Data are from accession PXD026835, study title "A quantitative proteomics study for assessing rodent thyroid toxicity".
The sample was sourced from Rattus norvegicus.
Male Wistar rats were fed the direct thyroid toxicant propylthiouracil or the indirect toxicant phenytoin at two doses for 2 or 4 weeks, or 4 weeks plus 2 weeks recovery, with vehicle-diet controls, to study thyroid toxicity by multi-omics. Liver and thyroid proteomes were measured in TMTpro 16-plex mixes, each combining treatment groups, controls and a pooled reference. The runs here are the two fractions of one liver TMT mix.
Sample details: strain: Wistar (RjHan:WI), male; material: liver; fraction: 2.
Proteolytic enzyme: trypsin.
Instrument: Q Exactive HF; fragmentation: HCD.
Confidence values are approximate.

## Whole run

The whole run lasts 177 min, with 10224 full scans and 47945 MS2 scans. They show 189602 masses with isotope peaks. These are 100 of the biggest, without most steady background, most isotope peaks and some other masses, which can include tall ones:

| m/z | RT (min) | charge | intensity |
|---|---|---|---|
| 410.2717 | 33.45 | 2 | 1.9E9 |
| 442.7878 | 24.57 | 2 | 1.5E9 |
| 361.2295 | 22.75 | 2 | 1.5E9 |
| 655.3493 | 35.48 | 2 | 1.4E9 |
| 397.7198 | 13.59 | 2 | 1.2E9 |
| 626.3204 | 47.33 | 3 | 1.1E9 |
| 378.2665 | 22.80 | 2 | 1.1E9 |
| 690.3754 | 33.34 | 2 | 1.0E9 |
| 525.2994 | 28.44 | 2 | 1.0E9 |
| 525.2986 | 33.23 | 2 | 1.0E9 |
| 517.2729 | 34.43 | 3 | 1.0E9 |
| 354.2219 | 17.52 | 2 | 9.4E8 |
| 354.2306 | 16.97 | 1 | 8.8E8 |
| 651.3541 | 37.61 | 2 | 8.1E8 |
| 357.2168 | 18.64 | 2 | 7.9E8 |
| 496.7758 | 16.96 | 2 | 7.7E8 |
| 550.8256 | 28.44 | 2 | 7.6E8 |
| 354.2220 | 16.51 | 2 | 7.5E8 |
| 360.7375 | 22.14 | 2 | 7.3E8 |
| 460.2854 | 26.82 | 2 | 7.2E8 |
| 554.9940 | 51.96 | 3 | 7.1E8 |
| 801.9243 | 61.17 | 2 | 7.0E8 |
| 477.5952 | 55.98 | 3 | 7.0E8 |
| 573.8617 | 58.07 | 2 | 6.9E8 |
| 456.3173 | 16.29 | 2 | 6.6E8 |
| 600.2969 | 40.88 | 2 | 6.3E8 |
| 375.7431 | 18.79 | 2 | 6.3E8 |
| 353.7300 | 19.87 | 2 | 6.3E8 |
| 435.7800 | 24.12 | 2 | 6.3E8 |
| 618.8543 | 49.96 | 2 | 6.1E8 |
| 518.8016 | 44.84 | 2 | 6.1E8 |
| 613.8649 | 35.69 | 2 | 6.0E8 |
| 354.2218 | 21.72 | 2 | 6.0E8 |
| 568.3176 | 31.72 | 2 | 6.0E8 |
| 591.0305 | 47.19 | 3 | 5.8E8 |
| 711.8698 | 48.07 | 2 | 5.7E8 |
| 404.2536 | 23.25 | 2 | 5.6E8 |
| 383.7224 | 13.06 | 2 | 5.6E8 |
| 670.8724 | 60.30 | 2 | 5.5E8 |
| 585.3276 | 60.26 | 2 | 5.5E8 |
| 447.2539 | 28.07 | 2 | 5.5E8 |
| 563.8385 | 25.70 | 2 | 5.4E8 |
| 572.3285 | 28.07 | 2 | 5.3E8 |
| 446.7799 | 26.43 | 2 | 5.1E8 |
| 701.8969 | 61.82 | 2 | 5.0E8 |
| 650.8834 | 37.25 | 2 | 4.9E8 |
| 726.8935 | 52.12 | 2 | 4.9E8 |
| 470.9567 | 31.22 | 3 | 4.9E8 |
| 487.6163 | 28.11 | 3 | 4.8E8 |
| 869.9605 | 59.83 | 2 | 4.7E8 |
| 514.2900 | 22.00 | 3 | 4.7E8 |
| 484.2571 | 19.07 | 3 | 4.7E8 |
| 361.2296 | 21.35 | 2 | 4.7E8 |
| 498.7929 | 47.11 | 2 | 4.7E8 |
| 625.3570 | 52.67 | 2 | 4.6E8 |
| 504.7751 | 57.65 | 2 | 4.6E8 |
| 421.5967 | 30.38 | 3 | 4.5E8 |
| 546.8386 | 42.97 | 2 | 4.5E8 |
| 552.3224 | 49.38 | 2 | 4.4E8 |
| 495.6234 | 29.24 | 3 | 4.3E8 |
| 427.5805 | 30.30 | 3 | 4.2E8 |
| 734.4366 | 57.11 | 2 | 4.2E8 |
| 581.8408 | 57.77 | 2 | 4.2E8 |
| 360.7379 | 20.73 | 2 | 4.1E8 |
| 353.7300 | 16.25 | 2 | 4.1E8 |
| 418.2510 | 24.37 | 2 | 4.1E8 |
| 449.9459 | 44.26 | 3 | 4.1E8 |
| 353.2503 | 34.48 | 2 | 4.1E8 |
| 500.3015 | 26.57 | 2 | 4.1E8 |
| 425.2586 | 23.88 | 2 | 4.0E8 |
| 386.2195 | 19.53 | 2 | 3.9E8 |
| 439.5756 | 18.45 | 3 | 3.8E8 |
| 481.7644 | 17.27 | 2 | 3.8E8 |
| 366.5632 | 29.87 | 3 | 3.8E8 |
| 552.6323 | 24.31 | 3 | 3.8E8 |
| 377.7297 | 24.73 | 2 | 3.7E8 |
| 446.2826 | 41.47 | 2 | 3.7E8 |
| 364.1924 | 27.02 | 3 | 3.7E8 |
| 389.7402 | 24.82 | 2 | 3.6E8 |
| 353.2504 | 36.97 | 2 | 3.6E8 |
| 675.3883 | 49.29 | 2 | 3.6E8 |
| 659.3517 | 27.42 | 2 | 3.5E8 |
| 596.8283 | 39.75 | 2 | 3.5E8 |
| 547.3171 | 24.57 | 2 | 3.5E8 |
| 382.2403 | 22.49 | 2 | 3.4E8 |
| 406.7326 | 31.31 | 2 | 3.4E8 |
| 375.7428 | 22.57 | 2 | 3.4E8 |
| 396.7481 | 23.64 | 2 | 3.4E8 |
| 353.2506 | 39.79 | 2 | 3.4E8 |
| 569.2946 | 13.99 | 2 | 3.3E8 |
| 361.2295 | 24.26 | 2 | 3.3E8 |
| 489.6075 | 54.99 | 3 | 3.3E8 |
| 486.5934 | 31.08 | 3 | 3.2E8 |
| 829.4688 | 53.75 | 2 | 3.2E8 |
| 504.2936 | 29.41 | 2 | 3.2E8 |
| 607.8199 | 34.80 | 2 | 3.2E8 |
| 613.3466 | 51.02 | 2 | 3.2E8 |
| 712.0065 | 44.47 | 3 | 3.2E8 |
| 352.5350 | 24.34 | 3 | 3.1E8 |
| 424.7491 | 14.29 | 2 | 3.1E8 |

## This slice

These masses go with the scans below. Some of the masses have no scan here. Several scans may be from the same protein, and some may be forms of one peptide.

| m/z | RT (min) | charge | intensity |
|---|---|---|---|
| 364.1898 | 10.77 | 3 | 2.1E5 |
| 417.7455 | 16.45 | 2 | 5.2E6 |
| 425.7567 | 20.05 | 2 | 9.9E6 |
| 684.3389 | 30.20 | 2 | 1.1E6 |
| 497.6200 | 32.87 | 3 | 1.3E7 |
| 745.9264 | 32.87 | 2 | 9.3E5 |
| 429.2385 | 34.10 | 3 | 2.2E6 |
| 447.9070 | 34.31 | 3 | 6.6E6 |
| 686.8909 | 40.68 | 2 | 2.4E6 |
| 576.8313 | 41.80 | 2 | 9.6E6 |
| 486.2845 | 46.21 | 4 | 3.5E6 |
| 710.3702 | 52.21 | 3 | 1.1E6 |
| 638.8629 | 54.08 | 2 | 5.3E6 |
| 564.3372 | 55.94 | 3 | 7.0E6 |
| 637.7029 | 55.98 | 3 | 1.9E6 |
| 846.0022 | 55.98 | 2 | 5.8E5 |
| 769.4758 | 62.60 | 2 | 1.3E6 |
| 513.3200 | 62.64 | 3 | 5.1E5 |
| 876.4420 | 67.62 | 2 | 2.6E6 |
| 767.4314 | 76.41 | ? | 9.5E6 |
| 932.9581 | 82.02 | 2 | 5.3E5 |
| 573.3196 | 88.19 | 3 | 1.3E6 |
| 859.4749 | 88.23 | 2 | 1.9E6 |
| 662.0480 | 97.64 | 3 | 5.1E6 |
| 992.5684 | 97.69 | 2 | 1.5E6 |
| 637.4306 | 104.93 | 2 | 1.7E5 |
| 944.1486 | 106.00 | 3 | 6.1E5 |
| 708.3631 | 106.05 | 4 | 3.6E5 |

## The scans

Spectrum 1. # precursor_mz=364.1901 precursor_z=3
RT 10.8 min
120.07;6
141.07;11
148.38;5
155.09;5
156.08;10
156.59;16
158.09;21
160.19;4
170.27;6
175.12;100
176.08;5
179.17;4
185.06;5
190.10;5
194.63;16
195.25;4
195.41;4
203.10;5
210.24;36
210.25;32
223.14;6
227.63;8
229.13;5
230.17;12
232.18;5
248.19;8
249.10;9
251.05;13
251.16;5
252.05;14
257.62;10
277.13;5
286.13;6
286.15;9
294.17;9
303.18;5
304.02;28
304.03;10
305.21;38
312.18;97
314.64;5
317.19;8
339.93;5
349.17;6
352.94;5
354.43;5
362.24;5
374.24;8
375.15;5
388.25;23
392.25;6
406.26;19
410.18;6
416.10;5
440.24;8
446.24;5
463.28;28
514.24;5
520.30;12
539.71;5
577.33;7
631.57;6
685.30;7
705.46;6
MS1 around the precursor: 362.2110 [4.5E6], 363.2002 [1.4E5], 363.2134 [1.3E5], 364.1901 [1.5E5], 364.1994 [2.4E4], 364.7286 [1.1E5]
Top candidate: (+304.21)-TGGGSDHR 99%
Protein: Cell adhesion molecule CEACAM1 (Ceacam1, P16573)
Peak identities: 175.12 [y1]; 312.18 [y2]; 156.59 [y2^2]; 514.24 [y4]; 257.62 [y4^2]; 286.13 [y5^2]; 314.64 [y6^2]; 685.30 [y7]; 406.26 [b1]; 463.28 [b2]; 520.30 [b3]; 577.33 [b4]; 158.09 [y1-NH3]; 294.17 [y2-H2O]; 410.18 [y3-NH3]; 277.13 [y5-H2O^2]; 305.21 [intact tag]

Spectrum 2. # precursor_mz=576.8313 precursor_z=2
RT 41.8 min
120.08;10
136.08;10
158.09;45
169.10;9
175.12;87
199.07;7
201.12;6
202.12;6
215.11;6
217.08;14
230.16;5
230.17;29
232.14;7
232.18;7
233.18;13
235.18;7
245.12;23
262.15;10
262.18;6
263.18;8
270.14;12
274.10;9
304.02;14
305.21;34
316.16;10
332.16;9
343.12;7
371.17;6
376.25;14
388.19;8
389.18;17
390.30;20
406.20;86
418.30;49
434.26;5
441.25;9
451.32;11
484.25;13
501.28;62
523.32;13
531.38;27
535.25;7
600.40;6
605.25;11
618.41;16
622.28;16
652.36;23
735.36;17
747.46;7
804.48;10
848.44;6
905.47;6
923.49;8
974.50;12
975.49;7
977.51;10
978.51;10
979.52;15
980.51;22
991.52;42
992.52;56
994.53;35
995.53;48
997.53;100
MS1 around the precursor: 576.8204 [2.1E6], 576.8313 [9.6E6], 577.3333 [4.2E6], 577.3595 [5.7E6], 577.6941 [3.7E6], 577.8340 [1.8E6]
Top candidate: (+304.21)-LISEGSSR 99%
Protein: Cytochrome P450 4F1 (Cyp4f1, P33274)
Peak identities: 175.12 [y1]; 262.15 [y2]; 406.20 [y4]; 535.25 [y5]; 622.28 [y6]; 735.36 [y7]; 418.30 [b1]; 531.38 [b2]; 618.41 [b3]; 747.46 [b4]; 804.48 [b5]; 158.09 [y1-NH3]; 245.12 [y2-NH3]; 332.16 [y3-NH3]; 388.19 [y4-H2O]; 389.18 [y4-NH3]; 605.25 [y6-NH3]; 600.40 [b3-H2O]; 390.30 [a1]; 274.10 [internal SEG]; 305.21 [intact tag]

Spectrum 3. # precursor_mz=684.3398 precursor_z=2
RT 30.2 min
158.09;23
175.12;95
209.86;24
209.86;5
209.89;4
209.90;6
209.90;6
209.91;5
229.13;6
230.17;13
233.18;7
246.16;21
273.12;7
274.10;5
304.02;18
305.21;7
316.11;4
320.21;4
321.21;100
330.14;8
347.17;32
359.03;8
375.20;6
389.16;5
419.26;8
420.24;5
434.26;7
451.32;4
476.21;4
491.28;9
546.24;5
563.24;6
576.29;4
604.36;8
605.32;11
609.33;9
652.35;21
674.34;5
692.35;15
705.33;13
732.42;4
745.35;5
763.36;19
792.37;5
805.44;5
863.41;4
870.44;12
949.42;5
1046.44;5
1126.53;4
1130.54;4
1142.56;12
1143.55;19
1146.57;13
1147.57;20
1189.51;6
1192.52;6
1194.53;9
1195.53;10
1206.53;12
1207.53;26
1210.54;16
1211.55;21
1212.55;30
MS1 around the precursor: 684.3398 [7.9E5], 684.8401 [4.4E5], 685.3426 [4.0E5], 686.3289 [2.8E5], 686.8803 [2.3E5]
Top candidate: (+304.21)-NGESLSEGDR 99%
Protein: Cell adhesion molecule CEACAM1 (Ceacam1, P16573)
Peak identities: 175.12 [y1]; 347.17 [y3]; 476.21 [y4]; 563.24 [y5]; 763.36 [y7]; 949.42 [y9]; 419.26 [b1]; 605.32 [b3]; 692.35 [b4]; 805.44 [b5]; 158.09 [y1-NH3]; 273.12 [y2-NH3]; 330.14 [y3-NH3]; 745.35 [y7-H2O]; 674.34 [b4-H2O]; 274.10 [internal GES]; 305.21 [intact tag]

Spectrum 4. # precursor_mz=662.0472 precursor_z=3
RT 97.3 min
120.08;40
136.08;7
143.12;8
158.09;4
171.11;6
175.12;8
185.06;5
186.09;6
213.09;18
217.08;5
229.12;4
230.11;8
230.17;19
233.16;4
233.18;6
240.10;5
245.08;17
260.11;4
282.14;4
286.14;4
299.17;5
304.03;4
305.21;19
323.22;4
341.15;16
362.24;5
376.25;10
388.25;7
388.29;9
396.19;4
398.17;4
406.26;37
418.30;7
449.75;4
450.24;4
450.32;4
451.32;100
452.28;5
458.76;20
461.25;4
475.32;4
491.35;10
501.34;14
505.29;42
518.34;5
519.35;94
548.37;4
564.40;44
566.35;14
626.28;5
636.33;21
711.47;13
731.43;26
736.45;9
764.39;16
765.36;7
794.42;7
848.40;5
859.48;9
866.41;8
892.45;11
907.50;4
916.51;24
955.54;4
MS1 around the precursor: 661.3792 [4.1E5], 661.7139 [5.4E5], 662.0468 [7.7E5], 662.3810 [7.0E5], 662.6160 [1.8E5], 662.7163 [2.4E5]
Top candidate: (+304.21)-TLPDQGLDEFLK(+304.21) 99%
Protein: Cytochrome P450 4F1 (Cyp4f1, P33274)
Peak identities: 451.32 [y1]; 564.40 [y2]; 711.47 [y3]; 955.54 [y5]; 406.26 [b1]; 519.35 [b2]; 731.43 [b4]; 859.48 [b5]; 916.51 [b6]; 501.34 [b2-H2O]; 491.35 [a2]; 143.12 [internal GL-CO]; 158.09 [internal QG-CO]; 171.11 [internal GL]; 186.09 [internal QG]; 213.09 [internal PD]; 217.08 [internal DE-CO]; 229.12 [internal LD]; 245.08 [internal DE]; 286.14 [internal GLD]; 299.17 [internal QGL]; 341.15 [internal PDQ]; 398.17 [internal PDQG]; 626.28 [internal PDQGLD]; 120.08 [Imm-F]; 305.21 [intact tag]

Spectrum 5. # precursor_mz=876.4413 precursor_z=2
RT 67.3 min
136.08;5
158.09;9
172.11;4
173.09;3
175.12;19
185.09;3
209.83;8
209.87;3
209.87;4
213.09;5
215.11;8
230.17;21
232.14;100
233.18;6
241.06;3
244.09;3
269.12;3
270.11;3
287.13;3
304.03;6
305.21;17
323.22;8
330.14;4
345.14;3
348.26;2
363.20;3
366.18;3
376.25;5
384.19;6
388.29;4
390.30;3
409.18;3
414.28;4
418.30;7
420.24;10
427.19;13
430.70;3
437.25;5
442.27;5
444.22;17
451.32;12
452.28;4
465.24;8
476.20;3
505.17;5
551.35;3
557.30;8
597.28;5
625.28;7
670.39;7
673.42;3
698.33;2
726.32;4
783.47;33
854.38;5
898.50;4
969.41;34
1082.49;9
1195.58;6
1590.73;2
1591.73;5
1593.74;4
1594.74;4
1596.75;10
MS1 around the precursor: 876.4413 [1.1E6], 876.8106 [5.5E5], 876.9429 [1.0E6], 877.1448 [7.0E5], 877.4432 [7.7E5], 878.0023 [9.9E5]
Top candidate: (+304.21)-C(+57.02)C(+57.02)TQDILLPDGR 99%
Protein: Cytochrome P450 4F1 (Cyp4f1, P33274)
Peak identities: 175.12 [y1]; 232.14 [y2]; 444.22 [y4]; 557.30 [y5]; 670.39 [y6]; 783.47 [y7]; 898.50 [y8]; 465.24 [b1]; 625.28 [b2]; 726.32 [b3]; 854.38 [b4]; 969.41 [b5]; 1082.49 [b6]; 1195.58 [b7]; 158.09 [y1-NH3]; 215.11 [y2-NH3]; 330.14 [y3-NH3]; 427.19 [y4-NH3]; 437.25 [a1]; 597.28 [a2]; 698.33 [a3]; 185.09 [internal PD-CO]; 213.09 [internal PD]; 244.09 [internal QD]; 270.11 [internal PDG]; 345.14 [internal TQD]; 505.17 [internal C(+57.02)TQD]; 305.21 [intact tag]

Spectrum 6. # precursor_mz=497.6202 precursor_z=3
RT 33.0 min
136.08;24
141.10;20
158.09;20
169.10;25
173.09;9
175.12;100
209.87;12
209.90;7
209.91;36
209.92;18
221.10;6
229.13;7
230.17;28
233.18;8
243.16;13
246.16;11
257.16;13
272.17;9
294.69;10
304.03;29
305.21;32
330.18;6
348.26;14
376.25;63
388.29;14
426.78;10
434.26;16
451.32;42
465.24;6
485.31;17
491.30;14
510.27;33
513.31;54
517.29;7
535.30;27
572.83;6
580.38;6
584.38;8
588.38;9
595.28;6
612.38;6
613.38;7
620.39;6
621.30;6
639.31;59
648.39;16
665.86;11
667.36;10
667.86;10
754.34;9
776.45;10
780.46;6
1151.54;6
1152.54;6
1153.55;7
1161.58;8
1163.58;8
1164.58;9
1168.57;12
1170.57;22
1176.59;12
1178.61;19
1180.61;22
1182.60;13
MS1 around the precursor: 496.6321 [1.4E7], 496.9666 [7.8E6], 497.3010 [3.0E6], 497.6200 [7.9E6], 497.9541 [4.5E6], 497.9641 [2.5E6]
Top candidate: (+304.21)-K(+304.21)DEYTAR 99%
Protein: Glutathione synthetase (Gss, P46413)
Peak identities: 175.12 [y1]; 246.16 [y2]; 510.27 [y4]; 639.31 [y5]; 754.34 [y6]; 426.78 [b2^2]; 491.30 [b3^2]; 572.83 [b4^2]; 158.09 [y1-NH3]; 229.13 [y2-NH3]; 330.18 [y3-NH3]; 621.30 [y5-H2O]; 136.08 [Imm-Y]; 305.21 [intact tag]

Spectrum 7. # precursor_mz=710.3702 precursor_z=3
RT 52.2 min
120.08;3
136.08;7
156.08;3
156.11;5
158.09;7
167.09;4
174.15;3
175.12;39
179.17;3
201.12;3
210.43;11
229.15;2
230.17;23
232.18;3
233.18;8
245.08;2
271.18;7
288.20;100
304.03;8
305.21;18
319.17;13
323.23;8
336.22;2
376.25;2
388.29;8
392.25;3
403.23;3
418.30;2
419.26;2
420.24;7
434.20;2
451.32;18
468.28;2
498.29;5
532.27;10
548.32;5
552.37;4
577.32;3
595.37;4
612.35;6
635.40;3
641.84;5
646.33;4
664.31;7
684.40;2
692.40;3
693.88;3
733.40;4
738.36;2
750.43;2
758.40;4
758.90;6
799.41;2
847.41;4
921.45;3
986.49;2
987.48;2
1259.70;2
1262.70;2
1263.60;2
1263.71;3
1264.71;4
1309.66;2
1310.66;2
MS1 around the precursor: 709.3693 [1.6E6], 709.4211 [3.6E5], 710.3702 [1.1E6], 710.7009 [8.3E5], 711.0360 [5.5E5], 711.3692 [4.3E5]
Top candidate: (+304.21)-DEDGK(+304.21)ELSDEDIR 99%
Protein: Cytochrome P450 4F1 (Cyp4f1, P33274) (or a close relative)
Peak identities: 175.12 [y1]; 288.20 [y2]; 403.23 [y3]; 532.27 [y4]; 847.41 [y7]; 733.40 [y10^2]; 420.24 [b1]; 664.31 [b3]; 577.32 [b5^2]; 641.84 [b6^2]; 799.41 [b9^2]; 921.45 [b11^2]; 158.09 [y1-NH3]; 271.18 [y2-NH3]; 392.25 [a1]; 201.12 [internal LS]; 245.08 [internal ED]; 305.21 [intact tag]

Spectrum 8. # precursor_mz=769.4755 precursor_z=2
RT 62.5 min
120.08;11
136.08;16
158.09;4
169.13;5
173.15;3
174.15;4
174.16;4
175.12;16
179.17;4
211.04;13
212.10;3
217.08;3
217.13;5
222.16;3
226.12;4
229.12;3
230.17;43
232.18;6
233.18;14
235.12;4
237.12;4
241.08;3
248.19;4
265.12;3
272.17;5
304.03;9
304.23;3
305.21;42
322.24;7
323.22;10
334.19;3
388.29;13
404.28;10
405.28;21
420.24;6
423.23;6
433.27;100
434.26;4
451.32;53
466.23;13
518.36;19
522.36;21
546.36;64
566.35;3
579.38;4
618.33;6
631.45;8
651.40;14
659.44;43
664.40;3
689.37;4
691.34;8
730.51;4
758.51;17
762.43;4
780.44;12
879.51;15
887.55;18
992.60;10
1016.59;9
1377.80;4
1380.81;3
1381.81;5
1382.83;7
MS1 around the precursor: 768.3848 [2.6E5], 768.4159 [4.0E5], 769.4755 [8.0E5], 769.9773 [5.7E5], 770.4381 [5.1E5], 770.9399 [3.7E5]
Top candidate: (+304.21)-QIIVEEAK(+304.21) 99%
Protein: Cofilin 2, muscle (Predicted), isoform CRA_b (Cfl2, A6HBL2)
Peak identities: 451.32 [y1]; 522.36 [y2]; 651.40 [y3]; 780.44 [y4]; 879.51 [y5]; 992.60 [y6]; 433.27 [b1]; 546.36 [b2]; 659.44 [b3]; 758.51 [b4]; 887.55 [b5]; 1016.59 [b6]; 762.43 [y4-H2O]; 405.28 [a1]; 518.36 [a2]; 631.45 [a3]; 730.51 [a4]; 229.12 [internal VE]; 305.21 [intact tag]

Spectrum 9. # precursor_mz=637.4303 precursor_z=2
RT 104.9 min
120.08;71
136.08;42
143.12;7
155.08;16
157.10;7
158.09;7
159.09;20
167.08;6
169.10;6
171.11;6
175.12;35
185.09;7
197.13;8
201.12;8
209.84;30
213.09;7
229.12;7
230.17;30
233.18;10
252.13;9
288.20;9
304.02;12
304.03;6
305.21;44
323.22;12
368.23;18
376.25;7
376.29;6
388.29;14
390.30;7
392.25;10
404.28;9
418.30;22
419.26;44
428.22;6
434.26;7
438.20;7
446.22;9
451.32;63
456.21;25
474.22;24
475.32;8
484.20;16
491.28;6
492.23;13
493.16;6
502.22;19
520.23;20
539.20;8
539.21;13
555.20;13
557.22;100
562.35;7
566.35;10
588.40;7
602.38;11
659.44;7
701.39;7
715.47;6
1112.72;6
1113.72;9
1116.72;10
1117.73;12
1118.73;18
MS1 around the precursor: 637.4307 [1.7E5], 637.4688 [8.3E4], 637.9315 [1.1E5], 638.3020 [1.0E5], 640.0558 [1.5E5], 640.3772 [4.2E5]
Top candidate: (+304.21)-VALALTLLR 90%
Protein: Cytochrome P450 4F1 (Cyp4f1, P33274) (or a close relative)
Peak identities: 175.12 [y1]; 288.20 [y2]; 404.28 [b1]; 475.32 [b2]; 588.40 [b3]; 659.44 [b4]; 158.09 [y1-NH3]; 376.29 [a1]; 305.21 [intact tag]

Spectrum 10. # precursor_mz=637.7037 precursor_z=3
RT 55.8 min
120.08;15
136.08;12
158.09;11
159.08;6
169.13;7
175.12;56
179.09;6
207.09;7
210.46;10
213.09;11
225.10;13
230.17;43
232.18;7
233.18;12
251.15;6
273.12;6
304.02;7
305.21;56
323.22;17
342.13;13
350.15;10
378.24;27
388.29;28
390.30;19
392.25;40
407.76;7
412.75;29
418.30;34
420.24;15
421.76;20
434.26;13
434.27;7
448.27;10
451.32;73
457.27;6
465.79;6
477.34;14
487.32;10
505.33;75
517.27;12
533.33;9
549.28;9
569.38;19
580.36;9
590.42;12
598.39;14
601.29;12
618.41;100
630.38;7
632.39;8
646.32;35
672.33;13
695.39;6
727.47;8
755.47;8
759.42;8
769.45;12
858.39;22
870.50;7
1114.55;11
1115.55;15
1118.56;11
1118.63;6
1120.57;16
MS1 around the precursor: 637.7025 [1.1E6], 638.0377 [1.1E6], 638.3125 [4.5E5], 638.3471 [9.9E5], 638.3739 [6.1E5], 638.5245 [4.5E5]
Top candidate: (+304.21)-SIIHSAQTGNFK(+304.21) 99%
Protein: ATP synthase F(0) complex subunit g, mitochondrial (Atp5mg, Q6PDU7)
Peak identities: 451.32 [y1]; 598.39 [y2]; 769.45 [y4]; 870.50 [y5]; 392.25 [b1]; 505.33 [b2]; 618.41 [b3]; 755.47 [b4]; 378.24 [b4^2]; 421.76 [b5^2]; 457.27 [b6^2]; 487.32 [b2-H2O]; 412.75 [b5-H2O^2]; 448.27 [b6-H2O^2]; 477.34 [a2]; 590.42 [a3]; 159.08 [internal SA]; 207.09 [internal HS-H2O]; 225.10 [internal HS]; 251.15 [internal IH]; 273.12 [internal TGN]; 120.08 [Imm-F]; 305.21 [intact tag]

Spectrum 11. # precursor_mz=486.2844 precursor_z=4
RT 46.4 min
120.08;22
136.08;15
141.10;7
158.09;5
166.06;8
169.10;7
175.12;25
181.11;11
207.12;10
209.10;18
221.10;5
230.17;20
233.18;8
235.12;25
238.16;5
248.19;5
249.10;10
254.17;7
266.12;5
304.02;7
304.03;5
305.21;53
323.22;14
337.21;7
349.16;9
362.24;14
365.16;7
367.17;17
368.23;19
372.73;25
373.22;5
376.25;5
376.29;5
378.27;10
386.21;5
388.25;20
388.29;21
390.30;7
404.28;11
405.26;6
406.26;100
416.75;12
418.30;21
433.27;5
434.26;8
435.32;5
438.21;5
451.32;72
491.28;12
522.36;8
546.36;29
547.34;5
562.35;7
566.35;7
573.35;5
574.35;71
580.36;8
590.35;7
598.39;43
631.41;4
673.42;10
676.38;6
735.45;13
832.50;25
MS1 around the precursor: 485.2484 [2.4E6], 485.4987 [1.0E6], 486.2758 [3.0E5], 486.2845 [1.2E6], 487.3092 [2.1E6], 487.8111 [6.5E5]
Top candidate: (+304.21)-TPAVTQHAPHFK(+304.21) 99%
Protein: Thioredoxin-dependent peroxide reductase, mitochondrial (Prdx3, Q9Z0V6)
Peak identities: 451.32 [y1]; 598.39 [y2]; 735.45 [y3]; 368.23 [y3^2]; 832.50 [y4]; 416.75 [y4^2]; 406.26 [b1]; 574.35 [b3]; 673.42 [b4]; 676.38 [y9-NH3^2]; 378.27 [a1]; 546.36 [a3]; 141.10 [internal PA-CO]; 169.10 [internal PA]; 181.11 [internal HA-CO]; 207.12 [internal PH-CO]; 209.10 [internal HA]; 235.12 [internal PH]; 266.12 [internal QH]; 349.16 [internal TQH-H2O]; 367.17 [internal TQH]; 438.21 [internal TQHA]; 120.08 [Imm-F]; 305.21 [intact tag]

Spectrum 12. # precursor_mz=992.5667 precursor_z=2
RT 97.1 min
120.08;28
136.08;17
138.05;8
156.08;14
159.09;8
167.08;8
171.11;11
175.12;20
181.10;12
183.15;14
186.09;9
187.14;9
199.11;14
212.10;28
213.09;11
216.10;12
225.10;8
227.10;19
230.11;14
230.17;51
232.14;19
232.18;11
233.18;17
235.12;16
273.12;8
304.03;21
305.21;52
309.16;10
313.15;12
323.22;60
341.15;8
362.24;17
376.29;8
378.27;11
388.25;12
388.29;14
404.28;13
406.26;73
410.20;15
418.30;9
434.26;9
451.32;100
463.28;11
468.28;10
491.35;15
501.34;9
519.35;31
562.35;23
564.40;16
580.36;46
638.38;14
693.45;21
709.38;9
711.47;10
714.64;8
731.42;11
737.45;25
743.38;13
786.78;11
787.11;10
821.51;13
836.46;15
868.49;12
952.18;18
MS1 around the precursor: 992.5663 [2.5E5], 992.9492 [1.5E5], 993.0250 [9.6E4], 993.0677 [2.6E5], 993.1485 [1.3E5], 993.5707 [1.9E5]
Same neutral mass as scan 4, at another charge and at about the same time. Shared peaks include that scan's b1, b2, b4, y1, y2 and y3.
Top candidate: (+304.21)-TLPDQGLDEFLK(+304.21) 99%
Protein: Cytochrome P450 4F1 (Cyp4f1, P33274)
Peak identities: 451.32 [y1]; 564.40 [y2]; 711.47 [y3]; 406.26 [b1]; 519.35 [b2]; 731.42 [b4]; 501.34 [b2-H2O]; 378.27 [a1]; 491.35 [a2]; 341.15 [internal PDQ]; 120.08 [Imm-F]; 305.21 [intact tag]

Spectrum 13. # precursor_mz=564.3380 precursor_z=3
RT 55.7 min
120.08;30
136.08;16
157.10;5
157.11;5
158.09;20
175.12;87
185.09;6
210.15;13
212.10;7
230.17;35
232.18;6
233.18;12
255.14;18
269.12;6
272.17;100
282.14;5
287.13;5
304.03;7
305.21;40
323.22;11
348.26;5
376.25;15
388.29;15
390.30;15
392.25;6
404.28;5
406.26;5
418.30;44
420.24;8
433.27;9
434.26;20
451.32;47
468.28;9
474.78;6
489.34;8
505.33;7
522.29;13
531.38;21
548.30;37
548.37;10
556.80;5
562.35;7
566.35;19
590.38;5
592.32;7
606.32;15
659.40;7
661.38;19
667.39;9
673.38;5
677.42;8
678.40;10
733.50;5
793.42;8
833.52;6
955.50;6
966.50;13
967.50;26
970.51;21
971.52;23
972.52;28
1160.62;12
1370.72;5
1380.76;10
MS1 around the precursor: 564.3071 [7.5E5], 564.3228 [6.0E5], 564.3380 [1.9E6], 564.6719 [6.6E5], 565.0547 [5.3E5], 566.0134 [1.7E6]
Top candidate: (+304.21)-LLPDDK(+304.21)EPR 99%
Protein: Cytochrome P450 4F1 (Cyp4f1, P33274)
Peak identities: 175.12 [y1]; 272.17 [y2]; 833.52 [y4]; 474.78 [y5^2]; 1160.62 [y7]; 418.30 [b1]; 531.38 [b2]; 157.11 [y1-H2O]; 158.09 [y1-NH3]; 255.14 [y2-NH3]; 390.30 [a1]; 659.40 [internal K(+304.21)EP]; 305.21 [intact tag]

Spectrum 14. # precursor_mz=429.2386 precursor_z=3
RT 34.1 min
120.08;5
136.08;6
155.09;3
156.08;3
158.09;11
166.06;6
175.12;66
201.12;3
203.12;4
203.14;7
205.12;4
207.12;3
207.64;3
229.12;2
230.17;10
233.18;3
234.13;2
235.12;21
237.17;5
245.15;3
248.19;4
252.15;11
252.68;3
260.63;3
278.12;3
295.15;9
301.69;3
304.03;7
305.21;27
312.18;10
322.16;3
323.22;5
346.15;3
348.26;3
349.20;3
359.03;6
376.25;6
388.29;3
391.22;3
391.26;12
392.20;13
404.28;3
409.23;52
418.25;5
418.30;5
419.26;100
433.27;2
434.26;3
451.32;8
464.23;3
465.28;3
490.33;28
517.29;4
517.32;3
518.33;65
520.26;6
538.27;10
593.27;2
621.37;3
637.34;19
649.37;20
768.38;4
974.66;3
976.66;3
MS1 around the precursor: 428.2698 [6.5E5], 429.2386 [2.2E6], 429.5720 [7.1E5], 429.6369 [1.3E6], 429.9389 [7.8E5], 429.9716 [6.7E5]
Top candidate: (+304.21)-NVMVEPHR 99%
Protein: rRNA 2'-O-methyltransferase fibrillarin (Fbl, P22509)
Peak identities: 175.12 [y1]; 312.18 [y2]; 409.23 [y3]; 205.12 [y3^2]; 538.27 [y4]; 637.34 [y5]; 768.38 [y6]; 419.26 [b1]; 518.33 [b2]; 649.37 [b3]; 158.09 [y1-NH3]; 295.15 [y2-NH3]; 391.22 [y3-H2O]; 392.20 [y3-NH3]; 520.26 [y4-H2O]; 260.63 [y4-H2O^2]; 391.26 [a1]; 490.33 [a2]; 621.37 [a3]; 201.12 [internal VE-CO]; 207.12 [internal PH-CO]; 229.12 [internal VE]; 235.12 [internal PH]; 305.21 [intact tag]

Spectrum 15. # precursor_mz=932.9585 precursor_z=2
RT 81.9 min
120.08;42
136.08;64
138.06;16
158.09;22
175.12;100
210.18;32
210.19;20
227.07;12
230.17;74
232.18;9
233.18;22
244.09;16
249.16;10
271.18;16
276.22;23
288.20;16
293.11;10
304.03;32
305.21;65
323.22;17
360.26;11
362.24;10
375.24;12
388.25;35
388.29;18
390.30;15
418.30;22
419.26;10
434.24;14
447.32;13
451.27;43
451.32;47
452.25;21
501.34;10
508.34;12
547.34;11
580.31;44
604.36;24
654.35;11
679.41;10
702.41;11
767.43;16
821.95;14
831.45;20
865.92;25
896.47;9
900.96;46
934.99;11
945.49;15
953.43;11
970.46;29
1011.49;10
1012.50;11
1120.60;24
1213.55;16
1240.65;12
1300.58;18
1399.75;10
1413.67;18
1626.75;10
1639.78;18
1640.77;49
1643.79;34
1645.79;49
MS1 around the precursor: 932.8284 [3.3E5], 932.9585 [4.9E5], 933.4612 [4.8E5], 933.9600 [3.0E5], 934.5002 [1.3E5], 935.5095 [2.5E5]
Top candidate: (+304.21)-M(+15.99)LSNENFEEYLR 99%
Protein: Retinol-binding protein 1 (Rbp1, P02696)
Peak identities: 175.12 [y1]; 288.20 [y2]; 451.27 [y3]; 580.31 [y4]; 970.46 [y7]; 1213.55 [y9]; 1300.58 [y10]; 1413.67 [y11]; 452.25 [b1]; 158.09 [y1-NH3]; 271.18 [y2-NH3]; 434.24 [y3-NH3]; 953.43 [y7-NH3]; 501.34 [b2-CH4SO]; 702.41 [b4-CH4SO]; 831.45 [b5-CH4SO]; 945.49 [b6-CH4SO]; 900.96 [precursor-CH4SO^2]; 120.08 [Imm-F]; 136.08 [Imm-Y]; 305.21 [intact tag]

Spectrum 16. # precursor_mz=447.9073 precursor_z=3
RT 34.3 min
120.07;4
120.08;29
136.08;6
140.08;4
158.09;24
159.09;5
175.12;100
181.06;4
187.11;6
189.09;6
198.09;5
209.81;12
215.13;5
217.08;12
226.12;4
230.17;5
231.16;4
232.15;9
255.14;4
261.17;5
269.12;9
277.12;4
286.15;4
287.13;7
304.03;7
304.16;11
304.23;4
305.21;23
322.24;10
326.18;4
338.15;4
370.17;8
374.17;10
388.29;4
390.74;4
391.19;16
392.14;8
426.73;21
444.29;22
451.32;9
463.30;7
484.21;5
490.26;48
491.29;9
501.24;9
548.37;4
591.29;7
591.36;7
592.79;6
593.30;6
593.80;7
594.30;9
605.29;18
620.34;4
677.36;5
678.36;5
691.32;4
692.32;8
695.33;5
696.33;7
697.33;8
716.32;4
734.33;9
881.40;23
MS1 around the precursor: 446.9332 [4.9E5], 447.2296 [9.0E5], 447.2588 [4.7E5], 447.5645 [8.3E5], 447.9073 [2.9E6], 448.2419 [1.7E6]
Top candidate: (+304.21)-RFEDVSER 99%
Protein: Glutathione synthetase (Gss, P46413)
Peak identities: 175.12 [y1]; 304.16 [y2]; 391.19 [y3]; 490.26 [y4]; 605.29 [y5]; 734.33 [y6]; 881.40 [y7]; 231.16 [b1^2]; 426.73 [b4^2]; 158.09 [y1-NH3]; 286.15 [y2-H2O]; 287.13 [y2-NH3]; 374.17 [y3-NH3]; 716.32 [y6-H2O]; 591.36 [b2-NH3]; 187.11 [internal VS]; 189.09 [internal SE-CO]; 217.08 [internal SE]; 277.12 [internal FE]; 392.14 [internal FED]; 120.08 [Imm-F]; 305.21 [intact tag]

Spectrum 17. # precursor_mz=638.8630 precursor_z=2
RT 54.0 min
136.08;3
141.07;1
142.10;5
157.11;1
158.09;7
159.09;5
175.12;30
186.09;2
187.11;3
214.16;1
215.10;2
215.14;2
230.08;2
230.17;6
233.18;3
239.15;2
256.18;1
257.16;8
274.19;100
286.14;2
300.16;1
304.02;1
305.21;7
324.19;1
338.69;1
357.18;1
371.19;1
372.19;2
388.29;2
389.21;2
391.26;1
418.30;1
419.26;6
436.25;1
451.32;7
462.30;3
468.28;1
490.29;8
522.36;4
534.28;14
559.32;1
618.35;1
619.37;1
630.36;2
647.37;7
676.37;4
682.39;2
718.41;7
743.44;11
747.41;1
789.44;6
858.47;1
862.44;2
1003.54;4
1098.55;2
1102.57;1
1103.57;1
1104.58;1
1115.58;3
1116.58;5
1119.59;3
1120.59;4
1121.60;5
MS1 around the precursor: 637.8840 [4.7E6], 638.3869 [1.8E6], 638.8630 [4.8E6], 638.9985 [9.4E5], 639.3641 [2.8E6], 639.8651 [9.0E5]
Top candidate: (+304.21)-NDLAAVDVR 99%
Protein: Nucleolin (Ncl, P13383)
Peak identities: 175.12 [y1]; 274.19 [y2]; 389.21 [y3]; 559.32 [y5]; 630.36 [y6]; 743.44 [y7]; 858.47 [y8]; 419.26 [b1]; 534.28 [b2]; 647.37 [b3]; 718.41 [b4]; 789.44 [b5]; 1003.54 [b7]; 157.11 [y1-H2O]; 158.09 [y1-NH3]; 256.18 [y2-H2O]; 257.16 [y2-NH3]; 372.19 [y3-NH3]; 391.26 [a1]; 619.37 [a3]; 187.11 [internal VD-CO]; 215.10 [internal VD]; 286.14 [internal AVD]; 300.16 [internal DLA]; 357.18 [internal AAVD]; 371.19 [internal DLAA]; 305.21 [intact tag]

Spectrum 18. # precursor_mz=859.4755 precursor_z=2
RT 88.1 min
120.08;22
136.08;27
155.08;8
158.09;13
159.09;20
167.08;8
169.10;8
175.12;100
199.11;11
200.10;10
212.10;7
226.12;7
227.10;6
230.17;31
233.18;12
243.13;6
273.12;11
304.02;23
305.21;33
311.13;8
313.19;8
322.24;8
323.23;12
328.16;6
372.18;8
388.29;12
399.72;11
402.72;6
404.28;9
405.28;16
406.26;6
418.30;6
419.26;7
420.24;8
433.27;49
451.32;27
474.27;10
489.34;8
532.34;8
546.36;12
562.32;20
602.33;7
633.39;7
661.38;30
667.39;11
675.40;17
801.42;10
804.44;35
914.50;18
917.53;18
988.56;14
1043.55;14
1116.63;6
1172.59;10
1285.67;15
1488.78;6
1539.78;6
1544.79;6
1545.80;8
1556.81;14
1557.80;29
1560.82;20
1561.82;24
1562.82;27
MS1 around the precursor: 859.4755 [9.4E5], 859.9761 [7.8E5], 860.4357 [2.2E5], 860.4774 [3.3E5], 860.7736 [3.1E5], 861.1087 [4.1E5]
Top candidate: (+304.21)-QLEELAQQAIDR 99%
Protein: Glutathione synthetase (Gss, P46413)
Peak identities: 175.12 [y1]; 474.27 [y4]; 602.33 [y5]; 801.42 [y7]; 914.50 [y8]; 1043.55 [y9]; 1172.59 [y10]; 1285.67 [y11]; 433.27 [b1]; 546.36 [b2]; 675.40 [b3]; 804.44 [b4]; 917.53 [b5]; 988.56 [b6]; 1116.63 [b7]; 158.09 [y1-NH3]; 273.12 [y2-NH3]; 405.28 [a1]; 313.19 [internal LAQ]; 328.16 [internal AQQ]; 372.18 [internal LEE]; 305.21 [intact tag]

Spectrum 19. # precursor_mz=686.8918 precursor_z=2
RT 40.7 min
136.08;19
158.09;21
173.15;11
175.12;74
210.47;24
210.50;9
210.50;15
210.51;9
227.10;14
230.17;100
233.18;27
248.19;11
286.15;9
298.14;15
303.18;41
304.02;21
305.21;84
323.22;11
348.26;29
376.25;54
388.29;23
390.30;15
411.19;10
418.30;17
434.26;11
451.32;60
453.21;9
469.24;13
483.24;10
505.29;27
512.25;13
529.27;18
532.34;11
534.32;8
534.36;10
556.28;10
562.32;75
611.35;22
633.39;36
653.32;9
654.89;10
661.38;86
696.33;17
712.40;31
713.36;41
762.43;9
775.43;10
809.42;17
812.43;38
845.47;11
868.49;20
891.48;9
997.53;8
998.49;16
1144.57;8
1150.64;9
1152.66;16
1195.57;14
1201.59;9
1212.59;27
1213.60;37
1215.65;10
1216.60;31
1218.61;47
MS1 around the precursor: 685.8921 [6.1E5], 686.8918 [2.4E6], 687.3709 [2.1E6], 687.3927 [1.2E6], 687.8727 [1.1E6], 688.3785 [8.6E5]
Top candidate: (+304.21)-AEGVTC(+57.02)K(+304.21) 99%
Protein: Retinol-binding protein 1 (Rbp1, P02696)
Peak identities: 451.32 [y1]; 611.35 [y2]; 712.40 [y3]; 868.49 [y5]; 997.53 [y6]; 376.25 [b1]; 505.29 [b2]; 562.32 [b3]; 661.38 [b4]; 762.43 [b5]; 348.26 [a1]; 534.32 [a3]; 633.39 [a4]; 305.21 [intact tag]
Probable second peptide in the scan: (+304.21)-AGEVPSPEAGR/2 at m/z 687.37, with 175.12 [y1]; 303.18 [y3]; 529.27 [y5]; 713.36 [y7]; 812.43 [y8]; 845.47 [b6]; 998.49 [y10]

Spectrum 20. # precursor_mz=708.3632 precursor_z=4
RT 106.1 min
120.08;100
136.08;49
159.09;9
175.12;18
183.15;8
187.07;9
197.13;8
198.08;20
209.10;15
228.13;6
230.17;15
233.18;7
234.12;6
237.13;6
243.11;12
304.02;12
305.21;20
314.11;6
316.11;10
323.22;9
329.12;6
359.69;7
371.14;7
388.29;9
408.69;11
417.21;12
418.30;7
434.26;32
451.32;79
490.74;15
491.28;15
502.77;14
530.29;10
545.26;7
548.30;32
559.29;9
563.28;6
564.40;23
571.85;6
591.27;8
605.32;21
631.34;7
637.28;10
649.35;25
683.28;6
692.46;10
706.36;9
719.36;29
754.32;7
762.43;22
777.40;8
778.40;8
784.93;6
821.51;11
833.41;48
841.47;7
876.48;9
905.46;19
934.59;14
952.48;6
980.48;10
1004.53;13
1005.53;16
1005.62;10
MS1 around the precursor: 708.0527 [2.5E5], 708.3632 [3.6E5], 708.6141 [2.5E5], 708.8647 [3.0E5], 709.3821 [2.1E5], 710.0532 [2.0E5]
Top candidate: (+304.21)-EGGGNNFYGEEMVHALEQLK(+304.21) 99%
Protein: Glutathione synthetase (Gss, P46413)
Peak identities: 451.32 [y1]; 564.40 [y2]; 692.46 [y3]; 821.51 [y4]; 934.59 [y5]; 1005.62 [y6]; 571.85 [y7^2]; 434.26 [b1]; 491.28 [b2]; 548.30 [b3]; 605.32 [b4]; 719.36 [b5]; 833.41 [b6]; 980.48 [b7]; 530.29 [b3-H2O]; 952.48 [a7]; 187.07 [internal GE]; 209.10 [internal HA]; 237.13 [internal VH]; 316.11 [internal GEE]; 120.08 [Imm-F]; 136.08 [Imm-Y]; 305.21 [intact tag]

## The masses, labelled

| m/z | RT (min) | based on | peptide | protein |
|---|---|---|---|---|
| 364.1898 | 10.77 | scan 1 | (+304.21)-TGGGSDHR | Ceacam1 |
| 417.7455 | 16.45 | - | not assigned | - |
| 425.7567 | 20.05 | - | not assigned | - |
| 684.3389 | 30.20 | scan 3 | (+304.21)-NGESLSEGDR | Ceacam1 |
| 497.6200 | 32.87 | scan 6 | (+304.21)-K(+304.21)DEYTAR | Gss |
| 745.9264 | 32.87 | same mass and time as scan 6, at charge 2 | (+304.21)-K(+304.21)DEYTAR | Gss |
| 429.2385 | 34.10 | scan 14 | (+304.21)-NVMVEPHR | Fbl |
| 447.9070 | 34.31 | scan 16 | (+304.21)-RFEDVSER | Gss |
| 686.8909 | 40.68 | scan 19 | (+304.21)-AEGVTC(+57.02)K(+304.21) | Rbp1 |
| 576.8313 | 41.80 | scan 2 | (+304.21)-LISEGSSR | Cyp4f1 |
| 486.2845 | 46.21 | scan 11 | (+304.21)-TPAVTQHAPHFK(+304.21) | Prdx3 |
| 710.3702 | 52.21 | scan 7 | (+304.21)-DEDGK(+304.21)ELSDEDIR | Cyp4f1 (or a close relative) |
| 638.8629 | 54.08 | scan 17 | (+304.21)-NDLAAVDVR | Ncl |
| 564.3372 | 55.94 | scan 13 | (+304.21)-LLPDDK(+304.21)EPR | Cyp4f1 |
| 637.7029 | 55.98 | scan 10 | (+304.21)-SIIHSAQTGNFK(+304.21) | Atp5mg |
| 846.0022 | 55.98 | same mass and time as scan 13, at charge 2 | (+304.21)-LLPDDK(+304.21)EPR | Cyp4f1 |
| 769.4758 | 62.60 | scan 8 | (+304.21)-QIIVEEAK(+304.21) | Cfl2 |
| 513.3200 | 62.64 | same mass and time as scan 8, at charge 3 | (+304.21)-QIIVEEAK(+304.21) | Cfl2 |
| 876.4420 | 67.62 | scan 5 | (+304.21)-C(+57.02)C(+57.02)TQDILLPDGR | Cyp4f1 |
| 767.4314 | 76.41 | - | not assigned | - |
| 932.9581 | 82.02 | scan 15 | (+304.21)-M(+15.99)LSNENFEEYLR | Rbp1 |
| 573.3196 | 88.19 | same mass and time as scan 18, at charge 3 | (+304.21)-QLEELAQQAIDR | Gss |
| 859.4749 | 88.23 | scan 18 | (+304.21)-QLEELAQQAIDR | Gss |
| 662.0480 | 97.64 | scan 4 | (+304.21)-TLPDQGLDEFLK(+304.21) | Cyp4f1 |
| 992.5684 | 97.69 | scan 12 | (+304.21)-TLPDQGLDEFLK(+304.21) | Cyp4f1 |
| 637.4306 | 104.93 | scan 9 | (+304.21)-VALALTLLR | Cyp4f1 (or a close relative) |
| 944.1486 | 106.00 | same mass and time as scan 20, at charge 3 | (+304.21)-EGGGNNFYGEEMVHALEQLK(+304.21) | Gss |
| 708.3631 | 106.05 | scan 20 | (+304.21)-EGGGNNFYGEEMVHALEQLK(+304.21) | Gss |

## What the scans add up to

- Scans 1 and 3: 2 peptides of Cell adhesion molecule CEACAM1 (Ceacam1, P16573). These scans cover residues 181-190 and 452-459 of its 519 residues.
- Scans 2, 4, 5, 7, 9, 12 and 13: 6 peptides of Cytochrome P450 4F1 (Cyp4f1, P33274). These scans cover residues 181-188, 277-288, 307-319, 401-412, 480-488 and 491-499 of its 524 residues. 2 of the peptides could also come from a close relative.
- Scans 6, 16, 18 and 20: 4 peptides of Glutathione synthetase (Gss, P46413). These scans cover residues 14-25, 96-102, 238-245 and 368-387 of its 474 residues.
- Scans 15 and 19: 2 peptides of Retinol-binding protein 1 (Rbp1, P02696). These scans cover residues 11-22 and 122-128 of its 135 residues.